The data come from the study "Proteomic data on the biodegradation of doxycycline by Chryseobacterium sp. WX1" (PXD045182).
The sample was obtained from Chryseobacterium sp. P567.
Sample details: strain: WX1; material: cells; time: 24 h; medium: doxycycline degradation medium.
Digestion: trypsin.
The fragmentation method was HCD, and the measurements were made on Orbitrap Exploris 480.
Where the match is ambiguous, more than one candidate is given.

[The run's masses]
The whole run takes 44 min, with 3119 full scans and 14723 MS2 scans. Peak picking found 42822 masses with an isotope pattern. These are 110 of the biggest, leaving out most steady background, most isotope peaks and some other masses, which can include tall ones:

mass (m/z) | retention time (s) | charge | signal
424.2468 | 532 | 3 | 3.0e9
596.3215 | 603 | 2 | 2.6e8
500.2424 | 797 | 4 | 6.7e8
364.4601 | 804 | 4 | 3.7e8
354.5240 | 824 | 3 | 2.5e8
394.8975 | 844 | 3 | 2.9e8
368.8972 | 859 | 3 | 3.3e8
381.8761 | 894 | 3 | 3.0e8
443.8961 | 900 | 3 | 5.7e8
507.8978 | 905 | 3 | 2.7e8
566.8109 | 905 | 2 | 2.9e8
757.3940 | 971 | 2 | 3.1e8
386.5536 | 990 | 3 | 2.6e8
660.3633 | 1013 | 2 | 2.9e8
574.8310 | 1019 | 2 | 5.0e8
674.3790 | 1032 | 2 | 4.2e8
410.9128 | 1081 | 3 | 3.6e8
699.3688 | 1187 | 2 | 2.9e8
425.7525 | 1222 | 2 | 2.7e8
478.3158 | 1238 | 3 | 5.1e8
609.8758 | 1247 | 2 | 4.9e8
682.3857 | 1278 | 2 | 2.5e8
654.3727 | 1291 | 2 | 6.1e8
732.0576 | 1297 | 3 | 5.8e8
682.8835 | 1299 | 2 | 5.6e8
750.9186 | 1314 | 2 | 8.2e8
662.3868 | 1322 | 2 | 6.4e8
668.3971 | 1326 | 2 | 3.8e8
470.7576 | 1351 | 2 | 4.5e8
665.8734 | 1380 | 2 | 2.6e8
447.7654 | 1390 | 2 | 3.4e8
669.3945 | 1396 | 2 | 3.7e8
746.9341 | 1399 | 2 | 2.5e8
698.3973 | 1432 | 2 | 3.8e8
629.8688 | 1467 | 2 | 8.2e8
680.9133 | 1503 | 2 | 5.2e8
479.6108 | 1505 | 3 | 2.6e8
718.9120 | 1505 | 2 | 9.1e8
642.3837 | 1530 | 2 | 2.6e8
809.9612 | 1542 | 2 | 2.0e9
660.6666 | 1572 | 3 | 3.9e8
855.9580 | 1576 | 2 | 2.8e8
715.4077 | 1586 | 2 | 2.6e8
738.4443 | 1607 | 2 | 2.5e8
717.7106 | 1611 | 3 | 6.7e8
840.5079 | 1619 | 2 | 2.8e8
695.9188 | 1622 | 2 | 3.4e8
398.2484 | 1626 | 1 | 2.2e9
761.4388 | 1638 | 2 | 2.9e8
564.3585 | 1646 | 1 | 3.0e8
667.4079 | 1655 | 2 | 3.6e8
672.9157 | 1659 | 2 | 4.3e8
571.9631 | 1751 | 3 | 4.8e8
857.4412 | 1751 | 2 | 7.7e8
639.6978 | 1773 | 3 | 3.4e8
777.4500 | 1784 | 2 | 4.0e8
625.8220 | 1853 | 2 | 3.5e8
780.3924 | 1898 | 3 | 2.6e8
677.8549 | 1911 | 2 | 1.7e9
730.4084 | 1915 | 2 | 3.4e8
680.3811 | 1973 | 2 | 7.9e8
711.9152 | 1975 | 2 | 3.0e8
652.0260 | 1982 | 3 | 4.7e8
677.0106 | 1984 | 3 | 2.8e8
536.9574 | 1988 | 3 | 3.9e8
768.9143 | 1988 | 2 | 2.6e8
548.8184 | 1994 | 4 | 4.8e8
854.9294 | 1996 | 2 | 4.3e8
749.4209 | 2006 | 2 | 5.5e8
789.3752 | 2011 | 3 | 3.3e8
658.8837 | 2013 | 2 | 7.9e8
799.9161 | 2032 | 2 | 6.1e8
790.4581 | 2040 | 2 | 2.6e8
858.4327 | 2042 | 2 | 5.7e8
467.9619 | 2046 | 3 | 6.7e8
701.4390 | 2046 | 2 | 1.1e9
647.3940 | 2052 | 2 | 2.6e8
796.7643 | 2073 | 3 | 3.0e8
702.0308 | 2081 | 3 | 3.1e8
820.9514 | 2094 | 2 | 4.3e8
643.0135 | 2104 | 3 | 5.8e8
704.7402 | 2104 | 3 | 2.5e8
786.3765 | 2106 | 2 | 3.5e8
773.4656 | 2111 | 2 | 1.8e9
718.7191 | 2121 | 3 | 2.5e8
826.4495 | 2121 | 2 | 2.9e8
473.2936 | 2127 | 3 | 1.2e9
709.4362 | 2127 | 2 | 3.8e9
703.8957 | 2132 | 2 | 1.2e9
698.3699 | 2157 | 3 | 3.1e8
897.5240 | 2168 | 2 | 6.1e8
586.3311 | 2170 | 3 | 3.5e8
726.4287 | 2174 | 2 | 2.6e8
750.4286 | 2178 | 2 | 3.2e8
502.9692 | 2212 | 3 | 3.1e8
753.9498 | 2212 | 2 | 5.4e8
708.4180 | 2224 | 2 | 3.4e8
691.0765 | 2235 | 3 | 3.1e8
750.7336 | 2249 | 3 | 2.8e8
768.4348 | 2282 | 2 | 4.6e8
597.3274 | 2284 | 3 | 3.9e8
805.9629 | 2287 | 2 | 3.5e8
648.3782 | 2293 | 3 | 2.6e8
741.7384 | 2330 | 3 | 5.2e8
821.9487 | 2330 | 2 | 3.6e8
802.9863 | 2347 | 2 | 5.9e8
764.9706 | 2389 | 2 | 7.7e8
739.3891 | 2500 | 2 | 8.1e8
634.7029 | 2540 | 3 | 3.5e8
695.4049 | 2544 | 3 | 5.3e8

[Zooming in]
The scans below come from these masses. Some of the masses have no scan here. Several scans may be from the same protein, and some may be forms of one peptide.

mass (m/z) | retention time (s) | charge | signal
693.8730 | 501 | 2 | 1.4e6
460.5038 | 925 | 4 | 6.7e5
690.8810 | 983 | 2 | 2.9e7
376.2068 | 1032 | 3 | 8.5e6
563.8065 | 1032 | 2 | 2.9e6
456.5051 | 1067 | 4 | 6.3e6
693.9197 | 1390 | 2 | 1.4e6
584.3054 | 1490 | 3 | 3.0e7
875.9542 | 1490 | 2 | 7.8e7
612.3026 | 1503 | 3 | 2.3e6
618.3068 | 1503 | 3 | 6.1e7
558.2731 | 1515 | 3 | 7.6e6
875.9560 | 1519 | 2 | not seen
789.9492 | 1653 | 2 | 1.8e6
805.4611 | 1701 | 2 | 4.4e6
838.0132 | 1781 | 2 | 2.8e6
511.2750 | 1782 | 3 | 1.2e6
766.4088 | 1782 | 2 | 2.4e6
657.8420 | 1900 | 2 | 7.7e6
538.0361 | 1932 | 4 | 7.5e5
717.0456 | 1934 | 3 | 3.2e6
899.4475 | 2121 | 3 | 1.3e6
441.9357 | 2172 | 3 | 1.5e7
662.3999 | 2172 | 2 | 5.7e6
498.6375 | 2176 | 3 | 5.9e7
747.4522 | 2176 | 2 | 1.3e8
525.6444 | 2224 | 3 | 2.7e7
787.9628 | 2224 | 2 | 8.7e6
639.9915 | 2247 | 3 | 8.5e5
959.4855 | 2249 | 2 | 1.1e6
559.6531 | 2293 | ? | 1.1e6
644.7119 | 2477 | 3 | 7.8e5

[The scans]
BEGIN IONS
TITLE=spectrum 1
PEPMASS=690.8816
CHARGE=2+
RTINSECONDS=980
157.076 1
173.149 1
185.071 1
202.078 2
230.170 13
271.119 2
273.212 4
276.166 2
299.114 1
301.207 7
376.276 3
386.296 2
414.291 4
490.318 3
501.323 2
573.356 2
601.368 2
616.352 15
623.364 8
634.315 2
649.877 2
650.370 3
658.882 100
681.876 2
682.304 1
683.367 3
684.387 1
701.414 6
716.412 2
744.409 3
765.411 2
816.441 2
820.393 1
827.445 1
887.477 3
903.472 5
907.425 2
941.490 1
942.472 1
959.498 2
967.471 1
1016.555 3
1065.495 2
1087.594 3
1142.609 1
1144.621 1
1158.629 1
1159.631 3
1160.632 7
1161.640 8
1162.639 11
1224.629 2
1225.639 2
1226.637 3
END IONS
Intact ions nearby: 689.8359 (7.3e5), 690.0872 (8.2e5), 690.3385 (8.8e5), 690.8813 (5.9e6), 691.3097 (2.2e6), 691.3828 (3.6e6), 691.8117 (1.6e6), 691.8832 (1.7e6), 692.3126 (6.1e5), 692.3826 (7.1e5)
Suggested sequence: (tmt)-ALSDQM(ox)NK(tmt) (0.99)
Source protein: Ferritin (EG352_05005, A0A1Z3W1B4, Chryseobacterium indologenes)
Peak identities: 658.882 (precursor-CH4SO++) | 616.352 (b4) | 230.170 (intact tag) | 301.207 (b1) | 701.414 (y4-CH4SO) | 903.472 (y6-CH4SO) | 414.291 (b2) | 273.212 (a1) | 1016.555 (y7-CH4SO) | 376.276 (y1) | 490.318 (y2) | 744.409 (b5) | 573.356 (y3-CH4SO) | 681.876 (precursor-H2O++) | 716.412 (a5) | 501.323 (b3) | 386.296 (a2) | 816.441 (y5-CH4SO) | 765.411 (y4) | 941.490 (b7-CH4SO) | 827.445 (b6-CH4SO) | 967.471 (y6)

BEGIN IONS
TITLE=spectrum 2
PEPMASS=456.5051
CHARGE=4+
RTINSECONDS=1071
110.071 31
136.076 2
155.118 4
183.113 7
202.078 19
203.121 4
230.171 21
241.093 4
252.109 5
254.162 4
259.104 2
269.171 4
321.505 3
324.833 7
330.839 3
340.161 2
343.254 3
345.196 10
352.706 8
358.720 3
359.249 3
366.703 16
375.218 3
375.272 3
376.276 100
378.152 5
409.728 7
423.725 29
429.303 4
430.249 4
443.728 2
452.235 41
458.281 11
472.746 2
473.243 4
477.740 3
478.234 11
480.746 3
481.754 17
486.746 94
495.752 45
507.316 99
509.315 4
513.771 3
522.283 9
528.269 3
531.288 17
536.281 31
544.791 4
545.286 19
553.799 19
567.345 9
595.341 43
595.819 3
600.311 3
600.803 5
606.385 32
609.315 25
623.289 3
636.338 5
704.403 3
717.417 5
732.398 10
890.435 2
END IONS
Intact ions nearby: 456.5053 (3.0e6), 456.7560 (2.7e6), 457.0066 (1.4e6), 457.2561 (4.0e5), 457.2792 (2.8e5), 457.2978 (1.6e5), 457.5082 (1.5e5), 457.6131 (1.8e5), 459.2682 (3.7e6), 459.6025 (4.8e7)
Suggested sequence: (tmt)-DLHHNGSVQVMK(tmt) (0.99)
Source protein: GNAT family N-acetyltransferase (EG352_00190, A0AAD0YS47, Chryseobacterium indologenes)
Peak identities: 376.276 (y1) | 507.316 (y2) | 486.746 (b7-H2O++) | 495.752 (b7++) | 595.341 (b3) | 452.235 (b6++) | 606.385 (y3) | 536.281 (b8-H2O++) | 110.071 (imm H) | 423.725 (b5++) | 609.315 (b9++) | 230.171 (intact tag) | 545.286 (b8++) | 366.703 (b4++) | 458.281 (b2) | 732.398 (b4) | 345.196 (b1) | 567.345 (a3) | 717.417 (y4-NH3) | 252.109 (HN internal) | 600.803 (b9-NH3++) | 241.093 (NGS-H2O internal) | 254.162 (y2++) | 359.249 (y1-NH3) | 600.311 (b9-H2O++) | 704.403 (a4) | 330.839 (b7+++) | 259.104 (NGS internal)

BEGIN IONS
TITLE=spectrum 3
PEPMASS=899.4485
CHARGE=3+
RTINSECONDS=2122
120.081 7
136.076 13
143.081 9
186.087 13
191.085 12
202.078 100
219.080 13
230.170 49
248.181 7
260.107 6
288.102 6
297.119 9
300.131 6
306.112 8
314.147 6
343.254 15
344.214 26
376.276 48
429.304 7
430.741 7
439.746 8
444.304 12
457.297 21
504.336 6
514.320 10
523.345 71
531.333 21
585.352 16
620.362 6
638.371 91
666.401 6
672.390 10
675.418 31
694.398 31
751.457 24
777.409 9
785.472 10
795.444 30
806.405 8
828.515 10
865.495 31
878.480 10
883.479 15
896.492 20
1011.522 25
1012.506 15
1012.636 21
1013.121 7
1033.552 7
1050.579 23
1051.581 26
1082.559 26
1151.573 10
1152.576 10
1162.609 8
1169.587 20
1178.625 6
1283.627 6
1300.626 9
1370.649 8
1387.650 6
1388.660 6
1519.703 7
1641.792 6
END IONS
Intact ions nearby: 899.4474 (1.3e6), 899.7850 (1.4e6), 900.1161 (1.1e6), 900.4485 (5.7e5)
Suggested sequence: (tmt)-ITSYTTN(deam)ASMSMQGQNIDFK(tmt) (0.99)
Source protein: Insulinase family protein (EU348_15440, A0A411DQ42, Chryseobacterium indologenes)
Peak identities: 638.371 (y3) | 523.345 (y2) | 230.170 (intact tag) | 376.276 (y1) | 865.495 (y5) | 694.398 (b4) | 795.444 (b5) | 1051.581 (y7 isotope) | 1082.559 (b8) | 1011.522 (b7) | 751.457 (y4) | 1050.579 (y7) | 531.333 (b3) | 1169.587 (b9) | 896.492 (b6) | 343.254 (b1) | 219.080 (SM internal) | 136.076 (imm Y) | 186.087 (QG internal) | 191.085 (SM-CO internal) | 444.304 (b2) | 1152.576 (b9-H2O isotope) | 878.480 (b6-H2O) | 1151.573 (b9-H2O) | 1300.626 (b10) | 306.112 (SMS internal) | 1033.552 (y7-NH3) | 120.081 (imm F) | 288.102 (SMS-H2O internal) | 300.131 (GQN internal) | 1388.660 (b11 isotope) | 666.401 (a4) | 260.107 (MQ internal) | 620.362 (y3-H2O) | 314.147 (QGQ internal) | 1178.625 (y8) | 1387.650 (b11)

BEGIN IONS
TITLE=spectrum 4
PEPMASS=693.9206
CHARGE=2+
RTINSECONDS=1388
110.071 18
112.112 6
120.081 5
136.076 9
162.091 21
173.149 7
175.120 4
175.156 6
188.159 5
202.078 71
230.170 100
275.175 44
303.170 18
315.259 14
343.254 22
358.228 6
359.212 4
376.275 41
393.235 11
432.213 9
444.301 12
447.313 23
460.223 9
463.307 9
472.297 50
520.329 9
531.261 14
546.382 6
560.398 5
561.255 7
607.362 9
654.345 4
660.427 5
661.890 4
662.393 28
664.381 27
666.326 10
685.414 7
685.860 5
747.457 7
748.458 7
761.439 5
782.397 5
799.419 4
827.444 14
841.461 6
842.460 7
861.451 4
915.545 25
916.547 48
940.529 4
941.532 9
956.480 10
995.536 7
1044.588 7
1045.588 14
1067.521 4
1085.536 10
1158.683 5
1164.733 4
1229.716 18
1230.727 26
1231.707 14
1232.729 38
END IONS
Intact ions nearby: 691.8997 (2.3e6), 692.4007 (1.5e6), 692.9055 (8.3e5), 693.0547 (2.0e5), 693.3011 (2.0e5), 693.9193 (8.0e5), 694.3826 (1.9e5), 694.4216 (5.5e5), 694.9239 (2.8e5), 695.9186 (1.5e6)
Suggested sequence: (tmt)-LEPASNVAK(tmt) (0.99)
Source protein: Insulinase family protein (EU348_15440, A0A411DQ42, Chryseobacterium indologenes)
Peak identities: 230.170 (intact tag) | 472.297 (b2) | 376.275 (y1) | 915.545 (y7) | 447.313 (y2) | 343.254 (b1) | 315.259 (a1) | 444.301 (a2) | 1044.588 (y8) | 685.414 (precursor-NH3++) | 747.457 (y5) | 546.382 (y3) | 841.461 (b6) | 660.427 (y4) | 940.529 (b7)

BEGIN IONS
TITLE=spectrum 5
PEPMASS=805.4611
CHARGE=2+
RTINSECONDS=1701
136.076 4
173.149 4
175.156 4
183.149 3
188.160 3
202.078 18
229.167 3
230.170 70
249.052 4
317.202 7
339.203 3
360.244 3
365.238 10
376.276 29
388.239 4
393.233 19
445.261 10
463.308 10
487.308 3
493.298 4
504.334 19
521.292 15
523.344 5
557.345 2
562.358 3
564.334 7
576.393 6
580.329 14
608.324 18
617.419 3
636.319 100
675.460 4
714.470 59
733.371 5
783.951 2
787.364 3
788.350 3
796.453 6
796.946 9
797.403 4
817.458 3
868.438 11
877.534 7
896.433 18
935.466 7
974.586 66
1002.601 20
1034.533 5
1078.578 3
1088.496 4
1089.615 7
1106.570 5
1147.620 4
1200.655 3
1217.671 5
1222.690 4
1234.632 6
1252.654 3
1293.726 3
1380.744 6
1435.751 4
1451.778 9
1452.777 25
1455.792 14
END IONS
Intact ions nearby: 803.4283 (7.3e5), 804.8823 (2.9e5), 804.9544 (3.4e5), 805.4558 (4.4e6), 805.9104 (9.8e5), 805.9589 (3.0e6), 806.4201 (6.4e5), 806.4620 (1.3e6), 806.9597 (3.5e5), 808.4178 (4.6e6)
Suggested sequence: (tmt)-YQDPYPIQK(tmt) (0.90)
Source protein: Fumarate hydratase class I (EU348_13525, A0A411DP99, Chryseobacterium indologenes)
Peak identities: 636.319 (b3) | 230.170 (intact tag) | 974.586 (y6) | 714.470 (y4) | 376.276 (y1) | 393.233 (b1) | 504.334 (y2) | 896.433 (b5) | 608.324 (a3) | 521.292 (b2) | 868.438 (a5) | 365.238 (a1) | 796.946 (precursor-NH3++) | 1089.615 (y7) | 877.534 (y5) | 796.453 (precursor-H2O++) | 1234.632 (b8) | 1106.570 (b7) | 733.371 (b4) | 1217.671 (y8) | 493.298 (a2) | 136.076 (imm Y) | 617.419 (y3) | 339.203 (PIQ internal) | 487.308 (y2-NH3) | 1078.578 (a7) | 1200.655 (y8-NH3)

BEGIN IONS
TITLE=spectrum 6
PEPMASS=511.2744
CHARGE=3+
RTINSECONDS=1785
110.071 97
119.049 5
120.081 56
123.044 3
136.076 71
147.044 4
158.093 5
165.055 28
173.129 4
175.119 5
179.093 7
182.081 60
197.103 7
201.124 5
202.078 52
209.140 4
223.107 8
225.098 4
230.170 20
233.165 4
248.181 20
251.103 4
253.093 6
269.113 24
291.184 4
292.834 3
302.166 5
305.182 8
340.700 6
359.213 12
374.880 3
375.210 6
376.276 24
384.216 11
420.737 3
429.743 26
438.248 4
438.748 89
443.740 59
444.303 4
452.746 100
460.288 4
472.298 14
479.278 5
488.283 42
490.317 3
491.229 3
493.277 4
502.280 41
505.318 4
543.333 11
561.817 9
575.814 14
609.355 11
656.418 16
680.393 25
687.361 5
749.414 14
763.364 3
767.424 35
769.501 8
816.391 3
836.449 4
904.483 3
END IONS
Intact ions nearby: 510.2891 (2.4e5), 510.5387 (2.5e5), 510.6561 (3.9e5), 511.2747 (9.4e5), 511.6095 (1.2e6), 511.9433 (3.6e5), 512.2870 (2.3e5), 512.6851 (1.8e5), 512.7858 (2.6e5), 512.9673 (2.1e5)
Suggested sequence: (tmt)-EIHASHVFLSY (0.99)
Source protein: Ferritin (EG352_05005, A0A1Z3W1B4, Chryseobacterium indologenes)
Peak identities: 452.746 (b6++) | 110.071 (imm H) | 136.076 (imm Y) | 182.081 (y1) | 443.740 (b6-H2O++) | 120.081 (imm F) | 502.280 (b7++) | 767.424 (b5) | 680.393 (b4) | 269.113 (y2) | 230.170 (intact tag) | 749.414 (b5-H2O) | 472.298 (b2) | 575.814 (b8++) | 359.213 (b1) | 384.216 (b5++) | 609.355 (b3) | 305.182 (b3++) | 197.103 (SH-CO internal) | 375.210 (b5-H2O++) | 340.700 (b4++) | 201.124 (LS internal) | 173.129 (LS-CO internal) | 251.103 (y2-H2O) | 225.098 (SH internal) | 444.303 (a2) | 493.277 (b7-H2O++) | 904.483 (b6)

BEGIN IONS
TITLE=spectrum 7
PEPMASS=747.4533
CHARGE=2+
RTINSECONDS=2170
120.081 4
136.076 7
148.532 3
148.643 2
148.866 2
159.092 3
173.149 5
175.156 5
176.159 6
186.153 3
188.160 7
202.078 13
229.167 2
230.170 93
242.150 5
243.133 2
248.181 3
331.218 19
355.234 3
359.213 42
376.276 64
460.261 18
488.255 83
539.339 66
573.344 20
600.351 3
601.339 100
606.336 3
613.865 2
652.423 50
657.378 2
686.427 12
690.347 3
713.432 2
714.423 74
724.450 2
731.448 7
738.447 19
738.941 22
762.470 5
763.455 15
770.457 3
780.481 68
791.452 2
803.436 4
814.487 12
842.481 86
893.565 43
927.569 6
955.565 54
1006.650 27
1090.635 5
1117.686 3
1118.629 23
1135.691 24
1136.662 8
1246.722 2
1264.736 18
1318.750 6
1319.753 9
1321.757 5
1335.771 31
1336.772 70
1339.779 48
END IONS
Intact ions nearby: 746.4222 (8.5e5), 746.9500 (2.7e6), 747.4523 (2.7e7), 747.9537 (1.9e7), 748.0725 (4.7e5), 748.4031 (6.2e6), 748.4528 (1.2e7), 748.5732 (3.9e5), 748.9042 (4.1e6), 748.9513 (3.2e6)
Suggested sequence: (tmt)-EELIQLYK(tmt) (0.99)
Source protein: a variant or close relative of Dipeptidase PepE (pepE, A0A411DQ97, Chryseobacterium indologenes)
Peak identities: 601.339 (b3) | 230.170 (intact tag) | 842.481 (b5) | 488.255 (b2) | 714.423 (b4) | 780.481 (y4) | 539.339 (y2) | 376.276 (y1) | 955.565 (b6) | 652.423 (y3) | 893.565 (y5) | 359.213 (b1) | 1006.650 (y6) | 1135.691 (y7) | 1118.629 (b7) | 738.941 (precursor-NH3++) | 573.344 (a3) | 738.447 (precursor-H2O++) | 331.218 (a1) | 460.261 (a2) | 763.455 (y4-NH3) | 814.487 (a5) | 686.427 (a4) | 136.076 (imm Y) | 927.569 (a6) | 762.470 (y4-H2O) | 242.150 (IQ internal) | 1090.635 (a7) | 355.234 (LIQ internal) | 1117.686 (y7-H2O) | 243.133 (EL internal)

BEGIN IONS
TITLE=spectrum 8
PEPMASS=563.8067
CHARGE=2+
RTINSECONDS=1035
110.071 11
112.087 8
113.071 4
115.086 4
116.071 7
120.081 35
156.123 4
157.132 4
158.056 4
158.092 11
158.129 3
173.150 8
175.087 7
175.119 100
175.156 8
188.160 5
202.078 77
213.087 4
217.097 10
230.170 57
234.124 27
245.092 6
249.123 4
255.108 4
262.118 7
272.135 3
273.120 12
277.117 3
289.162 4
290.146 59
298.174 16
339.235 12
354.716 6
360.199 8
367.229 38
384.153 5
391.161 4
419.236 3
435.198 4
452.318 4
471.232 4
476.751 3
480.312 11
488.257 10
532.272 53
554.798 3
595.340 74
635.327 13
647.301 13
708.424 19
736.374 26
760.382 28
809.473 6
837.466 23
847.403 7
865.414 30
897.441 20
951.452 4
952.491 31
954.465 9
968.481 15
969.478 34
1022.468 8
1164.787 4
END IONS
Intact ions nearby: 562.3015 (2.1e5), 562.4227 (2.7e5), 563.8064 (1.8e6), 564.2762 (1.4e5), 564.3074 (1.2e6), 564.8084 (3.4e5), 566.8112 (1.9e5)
Suggested sequence: (tmt)-HIDLEDR (0.98)
Source protein: histidine kinase (EG352_09895, A0AAD0YVX3, Chryseobacterium indologenes)
Peak identities: 175.119 (y1) | 595.340 (b3) | 290.146 (y2) | 230.170 (intact tag) | 532.272 (y4) | 367.229 (b1) | 952.491 (b6) | 760.382 (y6) | 837.466 (b5) | 708.424 (b4) | 647.301 (y5) | 339.235 (a1) | 273.120 (y2-NH3) | 480.312 (b2) | 110.071 (imm H) | 158.092 (y1-NH3) | 112.087 (imm R-NH3) | 809.473 (a5) | 354.716 (b4++) | 452.318 (a2) | 419.236 (b5++) | 272.135 (y2-H2O) | 554.798 (precursor-H2O++) | 476.751 (b6++)

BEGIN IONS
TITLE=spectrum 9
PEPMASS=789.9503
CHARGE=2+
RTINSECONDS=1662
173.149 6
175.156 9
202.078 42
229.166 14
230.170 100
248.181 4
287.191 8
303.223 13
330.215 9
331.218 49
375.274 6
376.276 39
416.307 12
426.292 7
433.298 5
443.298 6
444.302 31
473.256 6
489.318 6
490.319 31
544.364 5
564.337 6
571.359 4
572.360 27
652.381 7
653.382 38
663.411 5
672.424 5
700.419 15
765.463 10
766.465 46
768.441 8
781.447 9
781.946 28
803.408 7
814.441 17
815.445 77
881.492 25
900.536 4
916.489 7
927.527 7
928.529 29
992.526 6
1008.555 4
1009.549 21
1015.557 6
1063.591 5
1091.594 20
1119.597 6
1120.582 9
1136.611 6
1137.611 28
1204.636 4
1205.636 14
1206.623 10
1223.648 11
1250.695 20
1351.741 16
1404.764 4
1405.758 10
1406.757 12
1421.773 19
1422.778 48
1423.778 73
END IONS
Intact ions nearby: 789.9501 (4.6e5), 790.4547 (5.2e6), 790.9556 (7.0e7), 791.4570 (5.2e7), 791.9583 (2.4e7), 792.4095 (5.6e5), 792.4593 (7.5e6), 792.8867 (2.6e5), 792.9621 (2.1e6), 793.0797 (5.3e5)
Suggested sequence: (tmt)-QDTGTAIVMGK(tmt) (0.80)
Source protein: Fumarate hydratase class I (EU348_13525, A0A411DP99, Chryseobacterium indologenes), if the peptide is right
Peak identities: 230.170 (intact tag) | 376.276 (y1) | 781.447 (precursor-NH3++) | 916.489 (b7) | 803.408 (b6) | 1015.557 (b8) | 564.337 (y3) | 473.256 (b2) | 433.298 (y2) | 663.411 (y4) | 1204.636 (y10-NH3)

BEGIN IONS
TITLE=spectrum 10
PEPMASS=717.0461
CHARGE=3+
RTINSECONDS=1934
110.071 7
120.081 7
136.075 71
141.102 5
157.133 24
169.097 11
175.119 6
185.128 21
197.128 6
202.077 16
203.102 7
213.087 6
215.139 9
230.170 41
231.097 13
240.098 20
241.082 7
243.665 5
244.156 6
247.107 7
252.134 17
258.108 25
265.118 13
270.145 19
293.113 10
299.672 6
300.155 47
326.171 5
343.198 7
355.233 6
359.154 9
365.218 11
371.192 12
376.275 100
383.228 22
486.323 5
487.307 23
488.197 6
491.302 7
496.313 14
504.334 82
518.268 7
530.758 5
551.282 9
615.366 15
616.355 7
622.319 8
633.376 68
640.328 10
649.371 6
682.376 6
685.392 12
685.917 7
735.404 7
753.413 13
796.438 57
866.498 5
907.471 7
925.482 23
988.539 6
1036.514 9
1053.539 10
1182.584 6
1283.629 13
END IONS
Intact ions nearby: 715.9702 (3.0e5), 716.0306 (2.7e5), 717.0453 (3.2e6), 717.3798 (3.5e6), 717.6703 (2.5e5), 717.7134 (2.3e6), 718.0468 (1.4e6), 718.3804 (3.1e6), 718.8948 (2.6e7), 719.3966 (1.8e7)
Suggested sequence: LADAPATLITEQEYEQK(tmt) (0.99)
Source protein: Uncharacterized protein (EU348_11330, A0A411DTV8, Chryseobacterium indologenes)
Peak identities: 376.275 (y1) | 504.334 (y2) | 136.075 (imm Y) | 633.376 (y3) | 796.438 (y4) | 300.155 (b3) | 230.170 (intact tag) | 258.108 (EQ internal) | 157.133 (a2) | 925.482 (y5) | 487.307 (y2-NH3) | 383.228 (PATL internal) | 185.128 (b2) | 240.098 (EQ-H2O internal) | 270.145 (PAT internal) | 252.134 (PAT-H2O internal) | 615.366 (y3-H2O) | 496.313 (PATLI internal) | 231.097 (TE internal) | 265.118 (EY-CO internal) | 753.413 (b8) | 1283.629 (y8) | 371.192 (b4) | 169.097 (AP internal) | 293.113 (EY internal) | 1053.539 (y6) | 640.328 (b7) | 215.139 (TL internal) | 359.154 (TEQ internal) | 1036.514 (y6-NH3) | 622.319 (b7-H2O) | 616.355 (y3-NH3) | 203.102 (TE-CO internal) | 735.404 (b8-H2O) | 343.198 (a4) | 907.471 (y5-H2O) | 518.268 (y6-H2O++) | 488.197 (TEQE internal) | 213.087 (TE-H2O internal) | 1182.584 (y7) | 197.128 (TL-H2O internal) | 244.156 (y2-NH3++) | 486.323 (y2-H2O) | 866.498 (b9) | 141.102 (AP-CO internal)

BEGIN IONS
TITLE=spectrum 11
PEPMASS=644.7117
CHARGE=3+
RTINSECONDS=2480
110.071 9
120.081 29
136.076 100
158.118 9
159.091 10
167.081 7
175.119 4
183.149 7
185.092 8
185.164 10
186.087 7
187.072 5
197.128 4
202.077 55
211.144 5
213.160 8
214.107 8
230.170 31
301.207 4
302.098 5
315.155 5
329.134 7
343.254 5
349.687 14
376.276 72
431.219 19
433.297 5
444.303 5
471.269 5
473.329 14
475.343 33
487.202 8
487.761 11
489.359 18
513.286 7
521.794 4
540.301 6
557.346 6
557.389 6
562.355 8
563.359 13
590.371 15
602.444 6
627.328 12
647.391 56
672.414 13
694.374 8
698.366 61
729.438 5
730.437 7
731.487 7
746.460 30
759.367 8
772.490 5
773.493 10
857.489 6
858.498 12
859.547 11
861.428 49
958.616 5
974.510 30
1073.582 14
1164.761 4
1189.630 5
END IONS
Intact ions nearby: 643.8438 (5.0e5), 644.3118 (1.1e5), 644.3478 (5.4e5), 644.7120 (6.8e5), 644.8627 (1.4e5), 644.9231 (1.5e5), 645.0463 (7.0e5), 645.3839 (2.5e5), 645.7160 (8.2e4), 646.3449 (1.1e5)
Suggested sequence: (tmt)-APDNAYLVIVGDVK(tmt) (0.99)
Source protein: Insulinase family protein (EU348_15440, A0A411DQ42, Chryseobacterium indologenes)
Peak identities: 136.076 (imm Y) | 376.276 (y1) | 698.366 (b5) | 647.391 (y4) | 861.428 (b6) | 475.343 (y2) | 230.170 (intact tag) | 746.460 (y5) | 974.510 (b7) | 590.371 (y3) | 1073.582 (b8) | 627.328 (b4) | 859.547 (y6) | 185.164 (LV-CO internal) | 213.160 (LV internal) | 513.286 (b3) | 186.087 (NA internal) | 729.438 (y5-NH3) | 958.616 (y7) | 301.207 (b1)

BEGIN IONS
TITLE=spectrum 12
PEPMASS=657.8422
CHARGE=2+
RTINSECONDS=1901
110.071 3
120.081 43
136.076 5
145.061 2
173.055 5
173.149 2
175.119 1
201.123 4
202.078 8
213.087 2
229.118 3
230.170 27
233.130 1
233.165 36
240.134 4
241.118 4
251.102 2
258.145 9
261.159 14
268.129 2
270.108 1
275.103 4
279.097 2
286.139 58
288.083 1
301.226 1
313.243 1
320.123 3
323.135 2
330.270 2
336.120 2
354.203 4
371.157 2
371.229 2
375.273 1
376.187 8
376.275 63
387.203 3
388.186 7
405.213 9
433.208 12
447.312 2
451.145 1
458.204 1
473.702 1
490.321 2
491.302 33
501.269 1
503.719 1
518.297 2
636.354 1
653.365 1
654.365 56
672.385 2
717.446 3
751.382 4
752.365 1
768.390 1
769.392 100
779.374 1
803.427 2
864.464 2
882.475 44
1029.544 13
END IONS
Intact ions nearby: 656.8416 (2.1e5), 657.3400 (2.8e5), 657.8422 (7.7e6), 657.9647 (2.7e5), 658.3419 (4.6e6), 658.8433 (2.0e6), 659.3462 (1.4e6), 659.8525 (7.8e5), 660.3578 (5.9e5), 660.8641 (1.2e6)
Suggested sequence: GDIFIDYDK(tmt) (0.99)
Source protein: Uncharacterized protein (EU348_11330, A0A411DTV8, Chryseobacterium indologenes)
Peak identities: 769.392 (y4) | 376.275 (y1) | 286.139 (b3) | 654.365 (y3) | 882.475 (y5) | 120.081 (imm F) | 233.165 (IF-CO internal) | 491.302 (y2) | 230.170 (intact tag) | 261.159 (IF internal) | 1029.544 (y6) | 433.208 (b4) | 258.145 (a3) | 405.213 (a4) | 376.187 (DIF internal) | 136.076 (imm Y) | 173.055 (b2) | 751.382 (y4-H2O) | 201.123 (DI-CO internal) | 229.118 (DI internal) | 251.102 (DY-CO internal) | 268.129 (b3-H2O) | 864.464 (y5-H2O) | 279.097 (DY internal) | 145.061 (a2) | 752.365 (y4-NH3) | 636.354 (y3-H2O)

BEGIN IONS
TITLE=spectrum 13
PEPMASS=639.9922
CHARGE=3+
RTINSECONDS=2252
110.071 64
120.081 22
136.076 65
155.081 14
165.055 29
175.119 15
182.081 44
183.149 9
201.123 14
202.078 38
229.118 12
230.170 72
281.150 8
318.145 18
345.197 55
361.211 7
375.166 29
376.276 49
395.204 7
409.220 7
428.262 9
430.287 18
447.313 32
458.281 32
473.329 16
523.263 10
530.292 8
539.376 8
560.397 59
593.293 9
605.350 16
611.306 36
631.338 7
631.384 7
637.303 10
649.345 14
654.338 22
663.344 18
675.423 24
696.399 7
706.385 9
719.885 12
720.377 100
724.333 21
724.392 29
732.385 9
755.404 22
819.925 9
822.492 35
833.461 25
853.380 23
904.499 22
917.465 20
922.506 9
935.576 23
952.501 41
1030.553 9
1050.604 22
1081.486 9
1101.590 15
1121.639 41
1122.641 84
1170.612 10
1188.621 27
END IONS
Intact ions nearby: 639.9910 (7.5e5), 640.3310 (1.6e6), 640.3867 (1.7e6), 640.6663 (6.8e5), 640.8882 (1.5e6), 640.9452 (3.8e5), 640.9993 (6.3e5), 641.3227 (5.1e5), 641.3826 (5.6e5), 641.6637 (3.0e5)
Suggested sequence: (tmt)-MYSIIDIESNGAGYR (0.98)
Source protein: 3'-5' exonuclease (EG352_14140, A0A1Z3W5R7, Chryseobacterium indologenes)
Peak identities: 230.170 (intact tag) | 136.076 (imm Y) | 952.501 (b6) | 611.306 (b3) | 724.392 (b4) | 853.380 (y8) | 654.338 (y12++) | 724.333 (y7) | 175.119 (y1) | 523.263 (y5) | 637.303 (y6) | 706.385 (b4-H2O) | 1081.486 (y10) | 593.293 (b3-H2O) | 395.204 (y3) | 361.211 (b1) | 696.399 (a4)

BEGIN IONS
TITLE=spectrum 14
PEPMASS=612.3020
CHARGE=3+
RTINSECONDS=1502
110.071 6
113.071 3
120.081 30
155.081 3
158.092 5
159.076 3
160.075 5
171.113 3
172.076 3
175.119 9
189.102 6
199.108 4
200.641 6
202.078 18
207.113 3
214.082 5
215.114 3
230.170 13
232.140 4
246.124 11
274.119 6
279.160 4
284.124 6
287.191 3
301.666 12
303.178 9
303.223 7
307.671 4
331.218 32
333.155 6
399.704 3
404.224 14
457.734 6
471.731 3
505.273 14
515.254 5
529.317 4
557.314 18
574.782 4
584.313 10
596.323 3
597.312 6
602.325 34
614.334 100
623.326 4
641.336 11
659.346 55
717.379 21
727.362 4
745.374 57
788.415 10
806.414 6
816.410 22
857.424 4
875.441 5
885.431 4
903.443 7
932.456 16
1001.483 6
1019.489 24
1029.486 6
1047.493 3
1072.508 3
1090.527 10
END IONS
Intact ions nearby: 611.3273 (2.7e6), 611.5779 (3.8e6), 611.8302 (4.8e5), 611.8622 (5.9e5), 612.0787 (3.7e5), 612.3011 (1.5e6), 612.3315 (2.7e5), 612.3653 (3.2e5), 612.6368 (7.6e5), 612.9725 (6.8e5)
Suggested sequence: (tmt)-TPEGMASGS(-h2o)FGPTTAGR (0.85)
Source protein: Fumarate hydratase class I (EU348_13525, A0A411DP99, Chryseobacterium indologenes)
Peak identities: 614.334 (b4) | 745.374 (b5) | 659.346 (y7) | 602.325 (y6) | 331.218 (b1) | 120.081 (imm F) | 1019.489 (y11) | 816.410 (b6) | 717.379 (a5) | 557.314 (b3) | 932.456 (y10) | 404.224 (y4) | 505.273 (y5) | 230.170 (intact tag) | 301.666 (y6++) | 641.336 (y7-H2O) | 1090.527 (y12) | 788.415 (a6) | 584.313 (y6-H2O) | 175.119 (y1) | 303.178 (y3) | 903.443 (b7) | 303.223 (a1) | 806.414 (y8) | 1001.483 (y11-H2O) | 274.119 (GS(-h2o)F internal) | 1029.486 (b9) | 284.124 (PEG internal) | 875.441 (y9) | 158.092 (y1-NH3) | 214.082 (SGS(-h2o) internal) | 857.424 (y9-H2O) | 232.140 (y2) | 199.108 (PT internal) | 727.362 (b5-H2O) | 529.317 (a3) | 885.431 (b7-H2O) | 155.081 (GP internal) | 596.323 (b4-H2O) | 171.113 (PT-CO internal) | 159.076 (AS internal) | 215.114 (y2-NH3) | 1072.508 (y12-H2O)

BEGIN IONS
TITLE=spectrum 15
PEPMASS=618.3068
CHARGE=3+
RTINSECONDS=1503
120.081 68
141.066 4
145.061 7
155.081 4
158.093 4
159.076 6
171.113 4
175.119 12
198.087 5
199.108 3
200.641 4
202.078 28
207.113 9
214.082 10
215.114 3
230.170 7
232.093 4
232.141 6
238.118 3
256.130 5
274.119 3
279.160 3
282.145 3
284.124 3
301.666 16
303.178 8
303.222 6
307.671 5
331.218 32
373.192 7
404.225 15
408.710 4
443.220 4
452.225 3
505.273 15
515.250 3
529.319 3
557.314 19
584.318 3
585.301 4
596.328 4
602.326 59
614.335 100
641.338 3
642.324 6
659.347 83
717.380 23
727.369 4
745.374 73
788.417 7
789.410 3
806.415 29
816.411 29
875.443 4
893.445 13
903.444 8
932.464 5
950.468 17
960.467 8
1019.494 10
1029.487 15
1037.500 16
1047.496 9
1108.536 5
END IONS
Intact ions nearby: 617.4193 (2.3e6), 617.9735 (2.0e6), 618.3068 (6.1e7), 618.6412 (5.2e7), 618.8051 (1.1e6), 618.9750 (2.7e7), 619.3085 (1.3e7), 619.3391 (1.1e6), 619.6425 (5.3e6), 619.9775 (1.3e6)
Compared with scan 14, the neutral mass is about 18.01 Da heavier. Shared peaks include that scan's y2, y3, y4, y5, y6, y6++, y7 and y8. Moved by the same mass: scan 14's b9 to 1047.496, y9 to 893.445, y10 to 950.468, y11 to 1037.500, y12 to 1108.536.
Suggested sequence: (tmt)-TPEGMASGSFGPTTAGR (0.99)
Source protein: Fumarate hydratase class I (EU348_13525, A0A411DP99, Chryseobacterium indologenes)
Peak identities: 614.335 (b4) | 659.347 (y7) | 745.374 (b5) | 120.081 (imm F) | 602.326 (y6) | 331.218 (b1) | 806.415 (y8) | 816.411 (b6) | 717.380 (a5) | 557.314 (b3) | 950.468 (y10) | 1037.500 (y11) | 301.666 (y6++) | 505.273 (y5) | 1029.487 (b9-H2O) | 404.225 (y4) | 893.445 (y9) | 175.119 (y1) | 214.082 (SGS-H2O internal) | 1019.494 (y11-H2O) | 1047.496 (b9) | 903.444 (b7) | 960.467 (b8) | 303.178 (y3) | 230.170 (intact tag) | 788.417 (a6) | 145.061 (SG internal) | 159.076 (AS internal) | 303.222 (a1) | 642.324 (y7-NH3) | 232.141 (y2) | 1108.536 (y12) | 932.464 (y10-H2O) | 256.130 (GPT internal) | 232.093 (SGS internal) | 141.066 (AS-H2O internal) | 585.301 (y6-NH3) | 158.093 (y1-NH3) | 155.081 (GP internal) | 727.369 (b5-H2O) | 875.443 (y9-H2O) | 596.328 (b4-H2O) | 171.113 (PT-CO internal) | 584.318 (y6-H2O) | 215.114 (y2-NH3) | 238.118 (GPT-H2O internal) | 284.124 (PEG internal) | 641.338 (y7-H2O) | 199.108 (PT internal) | 529.319 (a3)

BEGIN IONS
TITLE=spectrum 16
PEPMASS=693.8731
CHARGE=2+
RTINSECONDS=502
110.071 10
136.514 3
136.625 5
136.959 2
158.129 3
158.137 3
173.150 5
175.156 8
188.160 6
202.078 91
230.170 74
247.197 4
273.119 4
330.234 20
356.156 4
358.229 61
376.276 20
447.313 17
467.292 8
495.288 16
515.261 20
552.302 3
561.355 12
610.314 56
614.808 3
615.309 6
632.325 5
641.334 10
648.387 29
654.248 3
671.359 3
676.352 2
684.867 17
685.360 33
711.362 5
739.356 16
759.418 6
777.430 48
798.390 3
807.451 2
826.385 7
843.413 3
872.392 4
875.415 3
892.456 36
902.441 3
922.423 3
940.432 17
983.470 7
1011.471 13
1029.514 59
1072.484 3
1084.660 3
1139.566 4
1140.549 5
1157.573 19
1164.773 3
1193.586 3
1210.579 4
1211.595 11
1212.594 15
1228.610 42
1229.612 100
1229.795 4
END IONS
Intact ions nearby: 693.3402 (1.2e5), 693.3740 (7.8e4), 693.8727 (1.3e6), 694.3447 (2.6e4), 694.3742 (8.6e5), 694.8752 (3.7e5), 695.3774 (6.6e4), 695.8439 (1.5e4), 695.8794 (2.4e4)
Suggested sequence: (tmt)-QHDESNAK(tmt) (0.99)
Source protein: a variant or close relative of 3'-5' exonuclease (EG352_14140, A0A1Z3W5R7, Chryseobacterium indologenes)
Peak identities: 230.170 (intact tag) | 358.229 (b1) | 1029.514 (y7) | 610.314 (b3) | 777.430 (y5) | 892.456 (y6) | 685.360 (precursor-NH3++) | 648.387 (y4) | 515.261 (y7++) | 376.276 (y1) | 330.234 (a1) | 940.432 (b6) | 684.867 (precursor-H2O++) | 447.313 (y2) | 739.356 (b4) | 495.288 (b2) | 1011.471 (b7) | 561.355 (y3) | 110.071 (imm H) | 467.292 (a2) | 826.385 (b5) | 983.470 (a7) | 759.418 (y5-H2O) | 711.362 (a4) | 273.119 (SNA internal) | 922.423 (b6-H2O) | 798.390 (a5)

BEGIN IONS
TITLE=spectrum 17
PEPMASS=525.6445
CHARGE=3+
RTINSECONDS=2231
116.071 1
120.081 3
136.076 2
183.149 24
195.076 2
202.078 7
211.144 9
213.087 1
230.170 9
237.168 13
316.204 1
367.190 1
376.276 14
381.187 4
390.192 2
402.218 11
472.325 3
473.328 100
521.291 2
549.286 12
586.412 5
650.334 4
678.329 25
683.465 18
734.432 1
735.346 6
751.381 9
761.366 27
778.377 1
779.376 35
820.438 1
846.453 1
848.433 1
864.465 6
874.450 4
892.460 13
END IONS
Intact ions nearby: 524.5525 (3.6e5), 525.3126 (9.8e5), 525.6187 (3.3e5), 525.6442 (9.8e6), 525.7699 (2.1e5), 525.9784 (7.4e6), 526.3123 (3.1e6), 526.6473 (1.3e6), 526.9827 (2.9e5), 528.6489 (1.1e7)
Suggested sequence: (tmt)-GDFETLPLPK(tmt) (0.99)
Source protein: 3'-5' exonuclease (EG352_14140, A0A1Z3W5R7, Chryseobacterium indologenes)
Peak identities: 473.328 (y2) | 779.376 (b5) | 761.366 (b5-H2O) | 678.329 (b4) | 183.149 (LP-CO internal) | 683.465 (y4) | 376.276 (y1) | 237.168 (y2++) | 892.460 (b6) | 549.286 (b3) | 402.218 (b2) | 211.144 (LP internal) | 230.170 (intact tag) | 751.381 (a5) | 864.465 (a6) | 586.412 (y3) | 650.334 (a4) | 874.450 (b6-H2O) | 120.081 (imm F) | 521.291 (a3)

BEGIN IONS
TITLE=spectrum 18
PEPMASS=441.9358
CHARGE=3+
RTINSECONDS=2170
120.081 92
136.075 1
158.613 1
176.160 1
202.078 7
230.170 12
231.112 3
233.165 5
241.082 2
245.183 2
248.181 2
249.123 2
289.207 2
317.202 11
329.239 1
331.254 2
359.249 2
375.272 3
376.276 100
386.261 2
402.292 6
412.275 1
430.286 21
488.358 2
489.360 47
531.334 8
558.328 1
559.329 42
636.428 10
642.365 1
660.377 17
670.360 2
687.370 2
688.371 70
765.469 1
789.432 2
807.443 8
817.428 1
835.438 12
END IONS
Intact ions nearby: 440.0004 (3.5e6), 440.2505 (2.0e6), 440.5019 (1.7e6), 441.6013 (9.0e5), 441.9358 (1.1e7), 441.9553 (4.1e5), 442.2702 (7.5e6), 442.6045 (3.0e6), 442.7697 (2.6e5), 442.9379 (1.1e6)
Suggested sequence: (tmt)-SLEEFIK(tmt) (0.90)
Source protein: Fumarate hydratase class I (EU348_13525, A0A411DP99, Chryseobacterium indologenes)
Peak identities: 376.276 (y1) | 120.081 (imm F) | 688.371 (b4) | 489.360 (y2) | 559.329 (b3) | 430.286 (b2) | 660.377 (a4) | 230.170 (intact tag) | 835.438 (b5) | 317.202 (b1) | 636.428 (y3) | 531.334 (a3) | 807.443 (a5) | 402.292 (a2) | 245.183 (y2++) | 670.360 (b4-H2O) | 359.249 (y1-NH3) | 289.207 (a1) | 817.428 (b5-H2O) | 765.469 (y4) | 412.275 (b2-H2O)

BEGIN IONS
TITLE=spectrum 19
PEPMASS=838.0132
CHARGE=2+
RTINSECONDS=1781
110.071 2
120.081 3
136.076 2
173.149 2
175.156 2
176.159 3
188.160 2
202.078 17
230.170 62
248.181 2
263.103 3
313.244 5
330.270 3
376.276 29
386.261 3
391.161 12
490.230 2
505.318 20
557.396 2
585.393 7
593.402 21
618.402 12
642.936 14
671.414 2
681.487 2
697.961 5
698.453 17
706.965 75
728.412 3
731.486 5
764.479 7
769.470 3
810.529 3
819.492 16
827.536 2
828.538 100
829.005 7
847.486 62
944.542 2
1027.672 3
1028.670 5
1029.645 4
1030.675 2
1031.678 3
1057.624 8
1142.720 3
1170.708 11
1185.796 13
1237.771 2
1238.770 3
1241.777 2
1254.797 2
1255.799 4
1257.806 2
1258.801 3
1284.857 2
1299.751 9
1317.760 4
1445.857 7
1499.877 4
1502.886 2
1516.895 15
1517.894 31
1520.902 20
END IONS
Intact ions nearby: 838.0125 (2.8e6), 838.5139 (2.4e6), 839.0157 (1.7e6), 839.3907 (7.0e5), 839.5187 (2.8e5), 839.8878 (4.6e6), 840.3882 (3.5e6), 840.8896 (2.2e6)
Suggested sequence: FDQVK(tmt)PLIEK(tmt) (0.99)
Source protein: Insulinase family protein (EU348_15440, A0A411DQ42, Chryseobacterium indologenes)
Peak identities: 828.538 (y5) | 706.965 (y8++) | 230.170 (intact tag) | 847.486 (b5) | 376.276 (y1) | 593.402 (y6++) | 505.318 (y2) | 698.453 (y8-NH3++) | 819.492 (a5) | 642.936 (y7++) | 1185.796 (y6) | 618.402 (y3) | 391.161 (b3) | 1170.708 (b8) | 1299.751 (b9) | 1057.624 (b7) | 585.393 (QVK(tmt) internal) | 829.005 (precursor-H2O++) | 764.479 (y9++) | 731.486 (y4) | 697.961 (y8-H2O++) | 810.529 (y5-H2O) | 263.103 (b2) | 1142.720 (a8) | 120.081 (imm F) | 490.230 (b4) | 1284.857 (y7) | 944.542 (b6) | 681.487 (K(tmt)PLI internal)

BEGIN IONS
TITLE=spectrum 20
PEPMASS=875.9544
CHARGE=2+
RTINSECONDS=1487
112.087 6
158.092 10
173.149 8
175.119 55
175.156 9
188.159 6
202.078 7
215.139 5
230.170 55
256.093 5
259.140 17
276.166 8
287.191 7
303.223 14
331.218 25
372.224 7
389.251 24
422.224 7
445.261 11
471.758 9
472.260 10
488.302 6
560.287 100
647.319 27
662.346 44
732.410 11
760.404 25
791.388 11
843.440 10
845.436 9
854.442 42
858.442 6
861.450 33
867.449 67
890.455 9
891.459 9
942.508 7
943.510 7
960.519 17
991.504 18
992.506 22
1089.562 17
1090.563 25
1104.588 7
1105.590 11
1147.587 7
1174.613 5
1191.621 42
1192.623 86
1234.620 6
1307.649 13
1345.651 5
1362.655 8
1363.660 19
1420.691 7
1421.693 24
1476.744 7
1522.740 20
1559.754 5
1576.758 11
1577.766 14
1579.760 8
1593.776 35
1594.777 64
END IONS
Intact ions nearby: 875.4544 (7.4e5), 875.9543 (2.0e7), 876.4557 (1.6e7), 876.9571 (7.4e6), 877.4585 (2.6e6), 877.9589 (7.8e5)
Suggested sequence: (tmt)-TNDSITVEGSELTR (0.99)
Source protein: Dipeptidase PepE (pepE, A0A411DQ97, Chryseobacterium indologenes)
Peak identities: 560.287 (b3) | 867.449 (precursor-NH3++) | 175.119 (y1) | 230.170 (intact tag) | 662.346 (y6) | 1191.621 (y11) | 861.450 (b6) | 647.319 (b4) | 331.218 (b1) | 760.404 (b5) | 389.251 (y3) | 992.506 (y9 isotope) | 991.504 (y9) | 259.140 (y2-NH3) | 1089.562 (b8) | 960.519 (b7) | 303.223 (a1) | 445.261 (b2) | 791.388 (y7) | 732.410 (a5) | 158.092 (y1-NH3) | 843.440 (b6-H2O) | 891.459 (y8 isotope) | 890.455 (y8) | 276.166 (y2) | 1362.655 (b11) | 372.224 (y3-NH3) | 943.510 (b7-H2O isotope) | 1420.691 (y13) | 1104.588 (y10) | 942.508 (b7-H2O) | 112.087 (imm R-NH3) | 215.139 (IT internal) | 1559.754 (b13-NH3)

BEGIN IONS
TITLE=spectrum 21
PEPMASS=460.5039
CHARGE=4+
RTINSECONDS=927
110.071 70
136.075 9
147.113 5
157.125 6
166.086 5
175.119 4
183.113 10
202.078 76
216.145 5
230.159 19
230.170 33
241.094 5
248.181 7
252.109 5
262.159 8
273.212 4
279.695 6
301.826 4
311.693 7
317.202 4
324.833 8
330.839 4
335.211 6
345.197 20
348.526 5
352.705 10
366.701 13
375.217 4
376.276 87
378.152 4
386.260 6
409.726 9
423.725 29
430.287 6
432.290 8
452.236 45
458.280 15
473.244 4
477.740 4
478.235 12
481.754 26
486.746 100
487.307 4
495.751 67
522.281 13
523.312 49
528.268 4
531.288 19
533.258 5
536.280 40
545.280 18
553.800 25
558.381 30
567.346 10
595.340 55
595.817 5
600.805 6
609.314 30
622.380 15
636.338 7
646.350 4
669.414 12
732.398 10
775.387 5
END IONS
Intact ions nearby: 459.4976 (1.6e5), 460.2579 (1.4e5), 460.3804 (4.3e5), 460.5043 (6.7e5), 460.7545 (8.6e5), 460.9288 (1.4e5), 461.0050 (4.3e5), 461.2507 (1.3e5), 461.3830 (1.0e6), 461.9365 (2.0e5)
Compared with scan 2, the neutral mass is about 16.00 Da heavier. The peaks in common include scan 2's b4++, b5++, b6++, b7++, b7+++, b8++, b9++ and y1. Shifted by that mass, divided by the ion's charge: scan 2's y2 to 523.312, y2++ to 262.159, y3 to 622.380.
Suggested sequence: (tmt)-DLHHNGSVQVM(ox)K(tmt) (0.99)
Source protein: GNAT family N-acetyltransferase (EG352_00190, A0AAD0YS47, Chryseobacterium indologenes)
Peak identities: 486.746 (b7-H2O++) | 376.276 (y1) | 110.071 (imm H) | 495.751 (b7++) | 595.340 (b3) | 523.312 (y2) | 452.236 (b6++) | 536.280 (b8-H2O++) | 230.170 (intact tag) | 609.314 (b9++) | 558.381 (y3-CH4SO) | 423.725 (b5++) | 345.197 (b1) | 230.159 (y2-CH4SO++) | 545.280 (b8++) | 622.380 (y3) | 458.280 (b2) | 366.701 (b4++) | 732.398 (b4) | 567.346 (a3) | 262.159 (y2++) | 311.693 (y3++) | 279.695 (y3-CH4SO++) | 600.805 (b9-NH3++) | 430.287 (a2) | 252.109 (HN internal) | 317.202 (a1) | 301.826 (b6+++) | 330.839 (b7+++)

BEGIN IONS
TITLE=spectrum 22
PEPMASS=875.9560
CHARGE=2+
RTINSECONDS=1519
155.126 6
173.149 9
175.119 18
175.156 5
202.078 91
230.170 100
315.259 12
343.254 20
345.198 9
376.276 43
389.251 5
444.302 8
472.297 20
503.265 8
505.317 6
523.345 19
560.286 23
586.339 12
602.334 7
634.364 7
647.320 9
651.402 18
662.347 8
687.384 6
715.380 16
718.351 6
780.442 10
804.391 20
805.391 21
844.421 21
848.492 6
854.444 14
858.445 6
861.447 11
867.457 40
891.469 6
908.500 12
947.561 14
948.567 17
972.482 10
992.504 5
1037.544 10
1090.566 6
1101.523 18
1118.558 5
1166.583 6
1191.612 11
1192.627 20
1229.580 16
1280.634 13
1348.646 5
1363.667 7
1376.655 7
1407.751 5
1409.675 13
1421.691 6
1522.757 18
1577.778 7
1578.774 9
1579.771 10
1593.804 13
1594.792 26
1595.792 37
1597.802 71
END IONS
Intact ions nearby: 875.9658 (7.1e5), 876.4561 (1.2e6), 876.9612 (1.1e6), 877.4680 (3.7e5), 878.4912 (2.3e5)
Same precursor as scan 20. Recurring here: that scan's b3, b4, b6, y1, y3, y6 and y11.
Suggested sequence: (tmt)-TNDSITVEGSELTR (0.90)
Source protein: Dipeptidase PepE (pepE, A0A411DQ97, Chryseobacterium indologenes)
Peak identities: 230.170 (intact tag) | 560.286 (b3) | 844.421 (b6-NH3) | 175.119 (y1) | 1191.612 (y11) | 861.447 (b6) | 647.320 (b4) | 662.347 (y6) | 389.251 (y3)

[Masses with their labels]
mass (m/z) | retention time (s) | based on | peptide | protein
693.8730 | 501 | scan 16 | (tmt)-QHDESNAK(tmt) | a variant or close relative of 3'-5' exonuclease (A0A1Z3W5R7)
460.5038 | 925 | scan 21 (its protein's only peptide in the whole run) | (tmt)-DLHHNGSVQVM(ox)K(tmt) | GNAT family N-acetyltransferase (A0AAD0YS47) (rests on one peptide)
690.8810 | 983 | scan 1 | (tmt)-ALSDQM(ox)NK(tmt) | Ferritin (A0A1Z3W1B4)
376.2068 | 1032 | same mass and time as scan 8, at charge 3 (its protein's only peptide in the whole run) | (tmt)-HIDLEDR | histidine kinase (A0AAD0YVX3) (rests on one peptide)
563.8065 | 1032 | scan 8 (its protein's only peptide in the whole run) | (tmt)-HIDLEDR | histidine kinase (A0AAD0YVX3) (rests on one peptide)
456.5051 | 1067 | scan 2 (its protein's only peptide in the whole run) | (tmt)-DLHHNGSVQVMK(tmt) | GNAT family N-acetyltransferase (A0AAD0YS47) (rests on one peptide)
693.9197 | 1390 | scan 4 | (tmt)-LEPASNVAK(tmt) | Insulinase family protein (A0A411DQ42)
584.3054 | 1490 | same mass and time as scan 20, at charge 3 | (tmt)-TNDSITVEGSELTR | pepE
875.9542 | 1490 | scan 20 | (tmt)-TNDSITVEGSELTR | pepE
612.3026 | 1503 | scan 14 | (tmt)-TPEGMASGS(-h2o)FGPTTAGR | Fumarate hydratase class I (A0A411DP99)
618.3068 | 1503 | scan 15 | (tmt)-TPEGMASGSFGPTTAGR | Fumarate hydratase class I (A0A411DP99)
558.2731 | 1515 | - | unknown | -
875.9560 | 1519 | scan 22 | (tmt)-TNDSITVEGSELTR | pepE
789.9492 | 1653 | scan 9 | (tmt)-QDTGTAIVMGK(tmt) (uncertain) | Fumarate hydratase class I (A0A411DP99), if the peptide is right
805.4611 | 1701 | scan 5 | (tmt)-YQDPYPIQK(tmt) | Fumarate hydratase class I (A0A411DP99)
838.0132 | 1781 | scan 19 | FDQVK(tmt)PLIEK(tmt) | Insulinase family protein (A0A411DQ42)
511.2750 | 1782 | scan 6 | (tmt)-EIHASHVFLSY | Ferritin (A0A1Z3W1B4)
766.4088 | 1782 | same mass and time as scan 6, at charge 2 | (tmt)-EIHASHVFLSY | Ferritin (A0A1Z3W1B4)
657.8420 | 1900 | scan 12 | GDIFIDYDK(tmt) | Uncharacterized protein (A0A411DTV8)
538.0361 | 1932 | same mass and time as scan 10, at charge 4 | LADAPATLITEQEYEQK(tmt) | Uncharacterized protein (A0A411DTV8)
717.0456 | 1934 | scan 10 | LADAPATLITEQEYEQK(tmt) | Uncharacterized protein (A0A411DTV8)
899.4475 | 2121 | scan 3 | (tmt)-ITSYTTN(deam)ASMSMQGQNIDFK(tmt) | Insulinase family protein (A0A411DQ42)
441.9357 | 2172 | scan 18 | (tmt)-SLEEFIK(tmt) | Fumarate hydratase class I (A0A411DP99)
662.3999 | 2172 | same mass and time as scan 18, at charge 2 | (tmt)-SLEEFIK(tmt) | Fumarate hydratase class I (A0A411DP99)
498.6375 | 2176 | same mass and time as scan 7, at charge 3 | (tmt)-EELIQLYK(tmt) | a variant or close relative of pepE
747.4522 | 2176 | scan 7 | (tmt)-EELIQLYK(tmt) | a variant or close relative of pepE
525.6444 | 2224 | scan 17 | (tmt)-GDFETLPLPK(tmt) | 3'-5' exonuclease (A0A1Z3W5R7)
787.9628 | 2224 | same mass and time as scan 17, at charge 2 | (tmt)-GDFETLPLPK(tmt) | 3'-5' exonuclease (A0A1Z3W5R7)
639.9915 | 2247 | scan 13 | (tmt)-MYSIIDIESNGAGYR | 3'-5' exonuclease (A0A1Z3W5R7)
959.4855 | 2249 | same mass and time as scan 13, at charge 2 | (tmt)-MYSIIDIESNGAGYR | 3'-5' exonuclease (A0A1Z3W5R7)
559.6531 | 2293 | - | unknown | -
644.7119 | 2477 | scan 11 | (tmt)-APDNAYLVIVGDVK(tmt) | Insulinase family protein (A0A411DQ42)

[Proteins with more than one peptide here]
- Scans 1 and 6: 2 peptides of Ferritin (EG352_05005, A0A1Z3W1B4, Chryseobacterium indologenes). These scans cover residues 13-31 of its 183 residues.
- Scans 3, 4, 11 and 19: 4 peptides of Insulinase family protein (EU348_15440, A0A411DQ42, Chryseobacterium indologenes). These scans cover residues 214-237, 252-260 and 501-520 of its 681 residues.
- Scans 5, 14, 15 and 18: 3 peptides of Fumarate hydratase class I (EU348_13525, A0A411DP99, Chryseobacterium indologenes). These scans cover residues 5-13, 204-210 and 422-438 of its 535 residues. Scan 9 may belong here too.
- Scans 7, 20 and 22: 2 peptides of Dipeptidase PepE (pepE, A0A411DQ97, Chryseobacterium indologenes) or of its close relatives.
- Scans 10 and 12: 2 peptides of Uncharacterized protein (EU348_11330, A0A411DTV8, Chryseobacterium indologenes). These scans cover residues 59-75 and 121-129 of its 149 residues.
- Scans 13, 16 and 17: 3 peptides of 3'-5' exonuclease (EG352_14140, A0A1Z3W5R7, Chryseobacterium indologenes) or of its close relatives.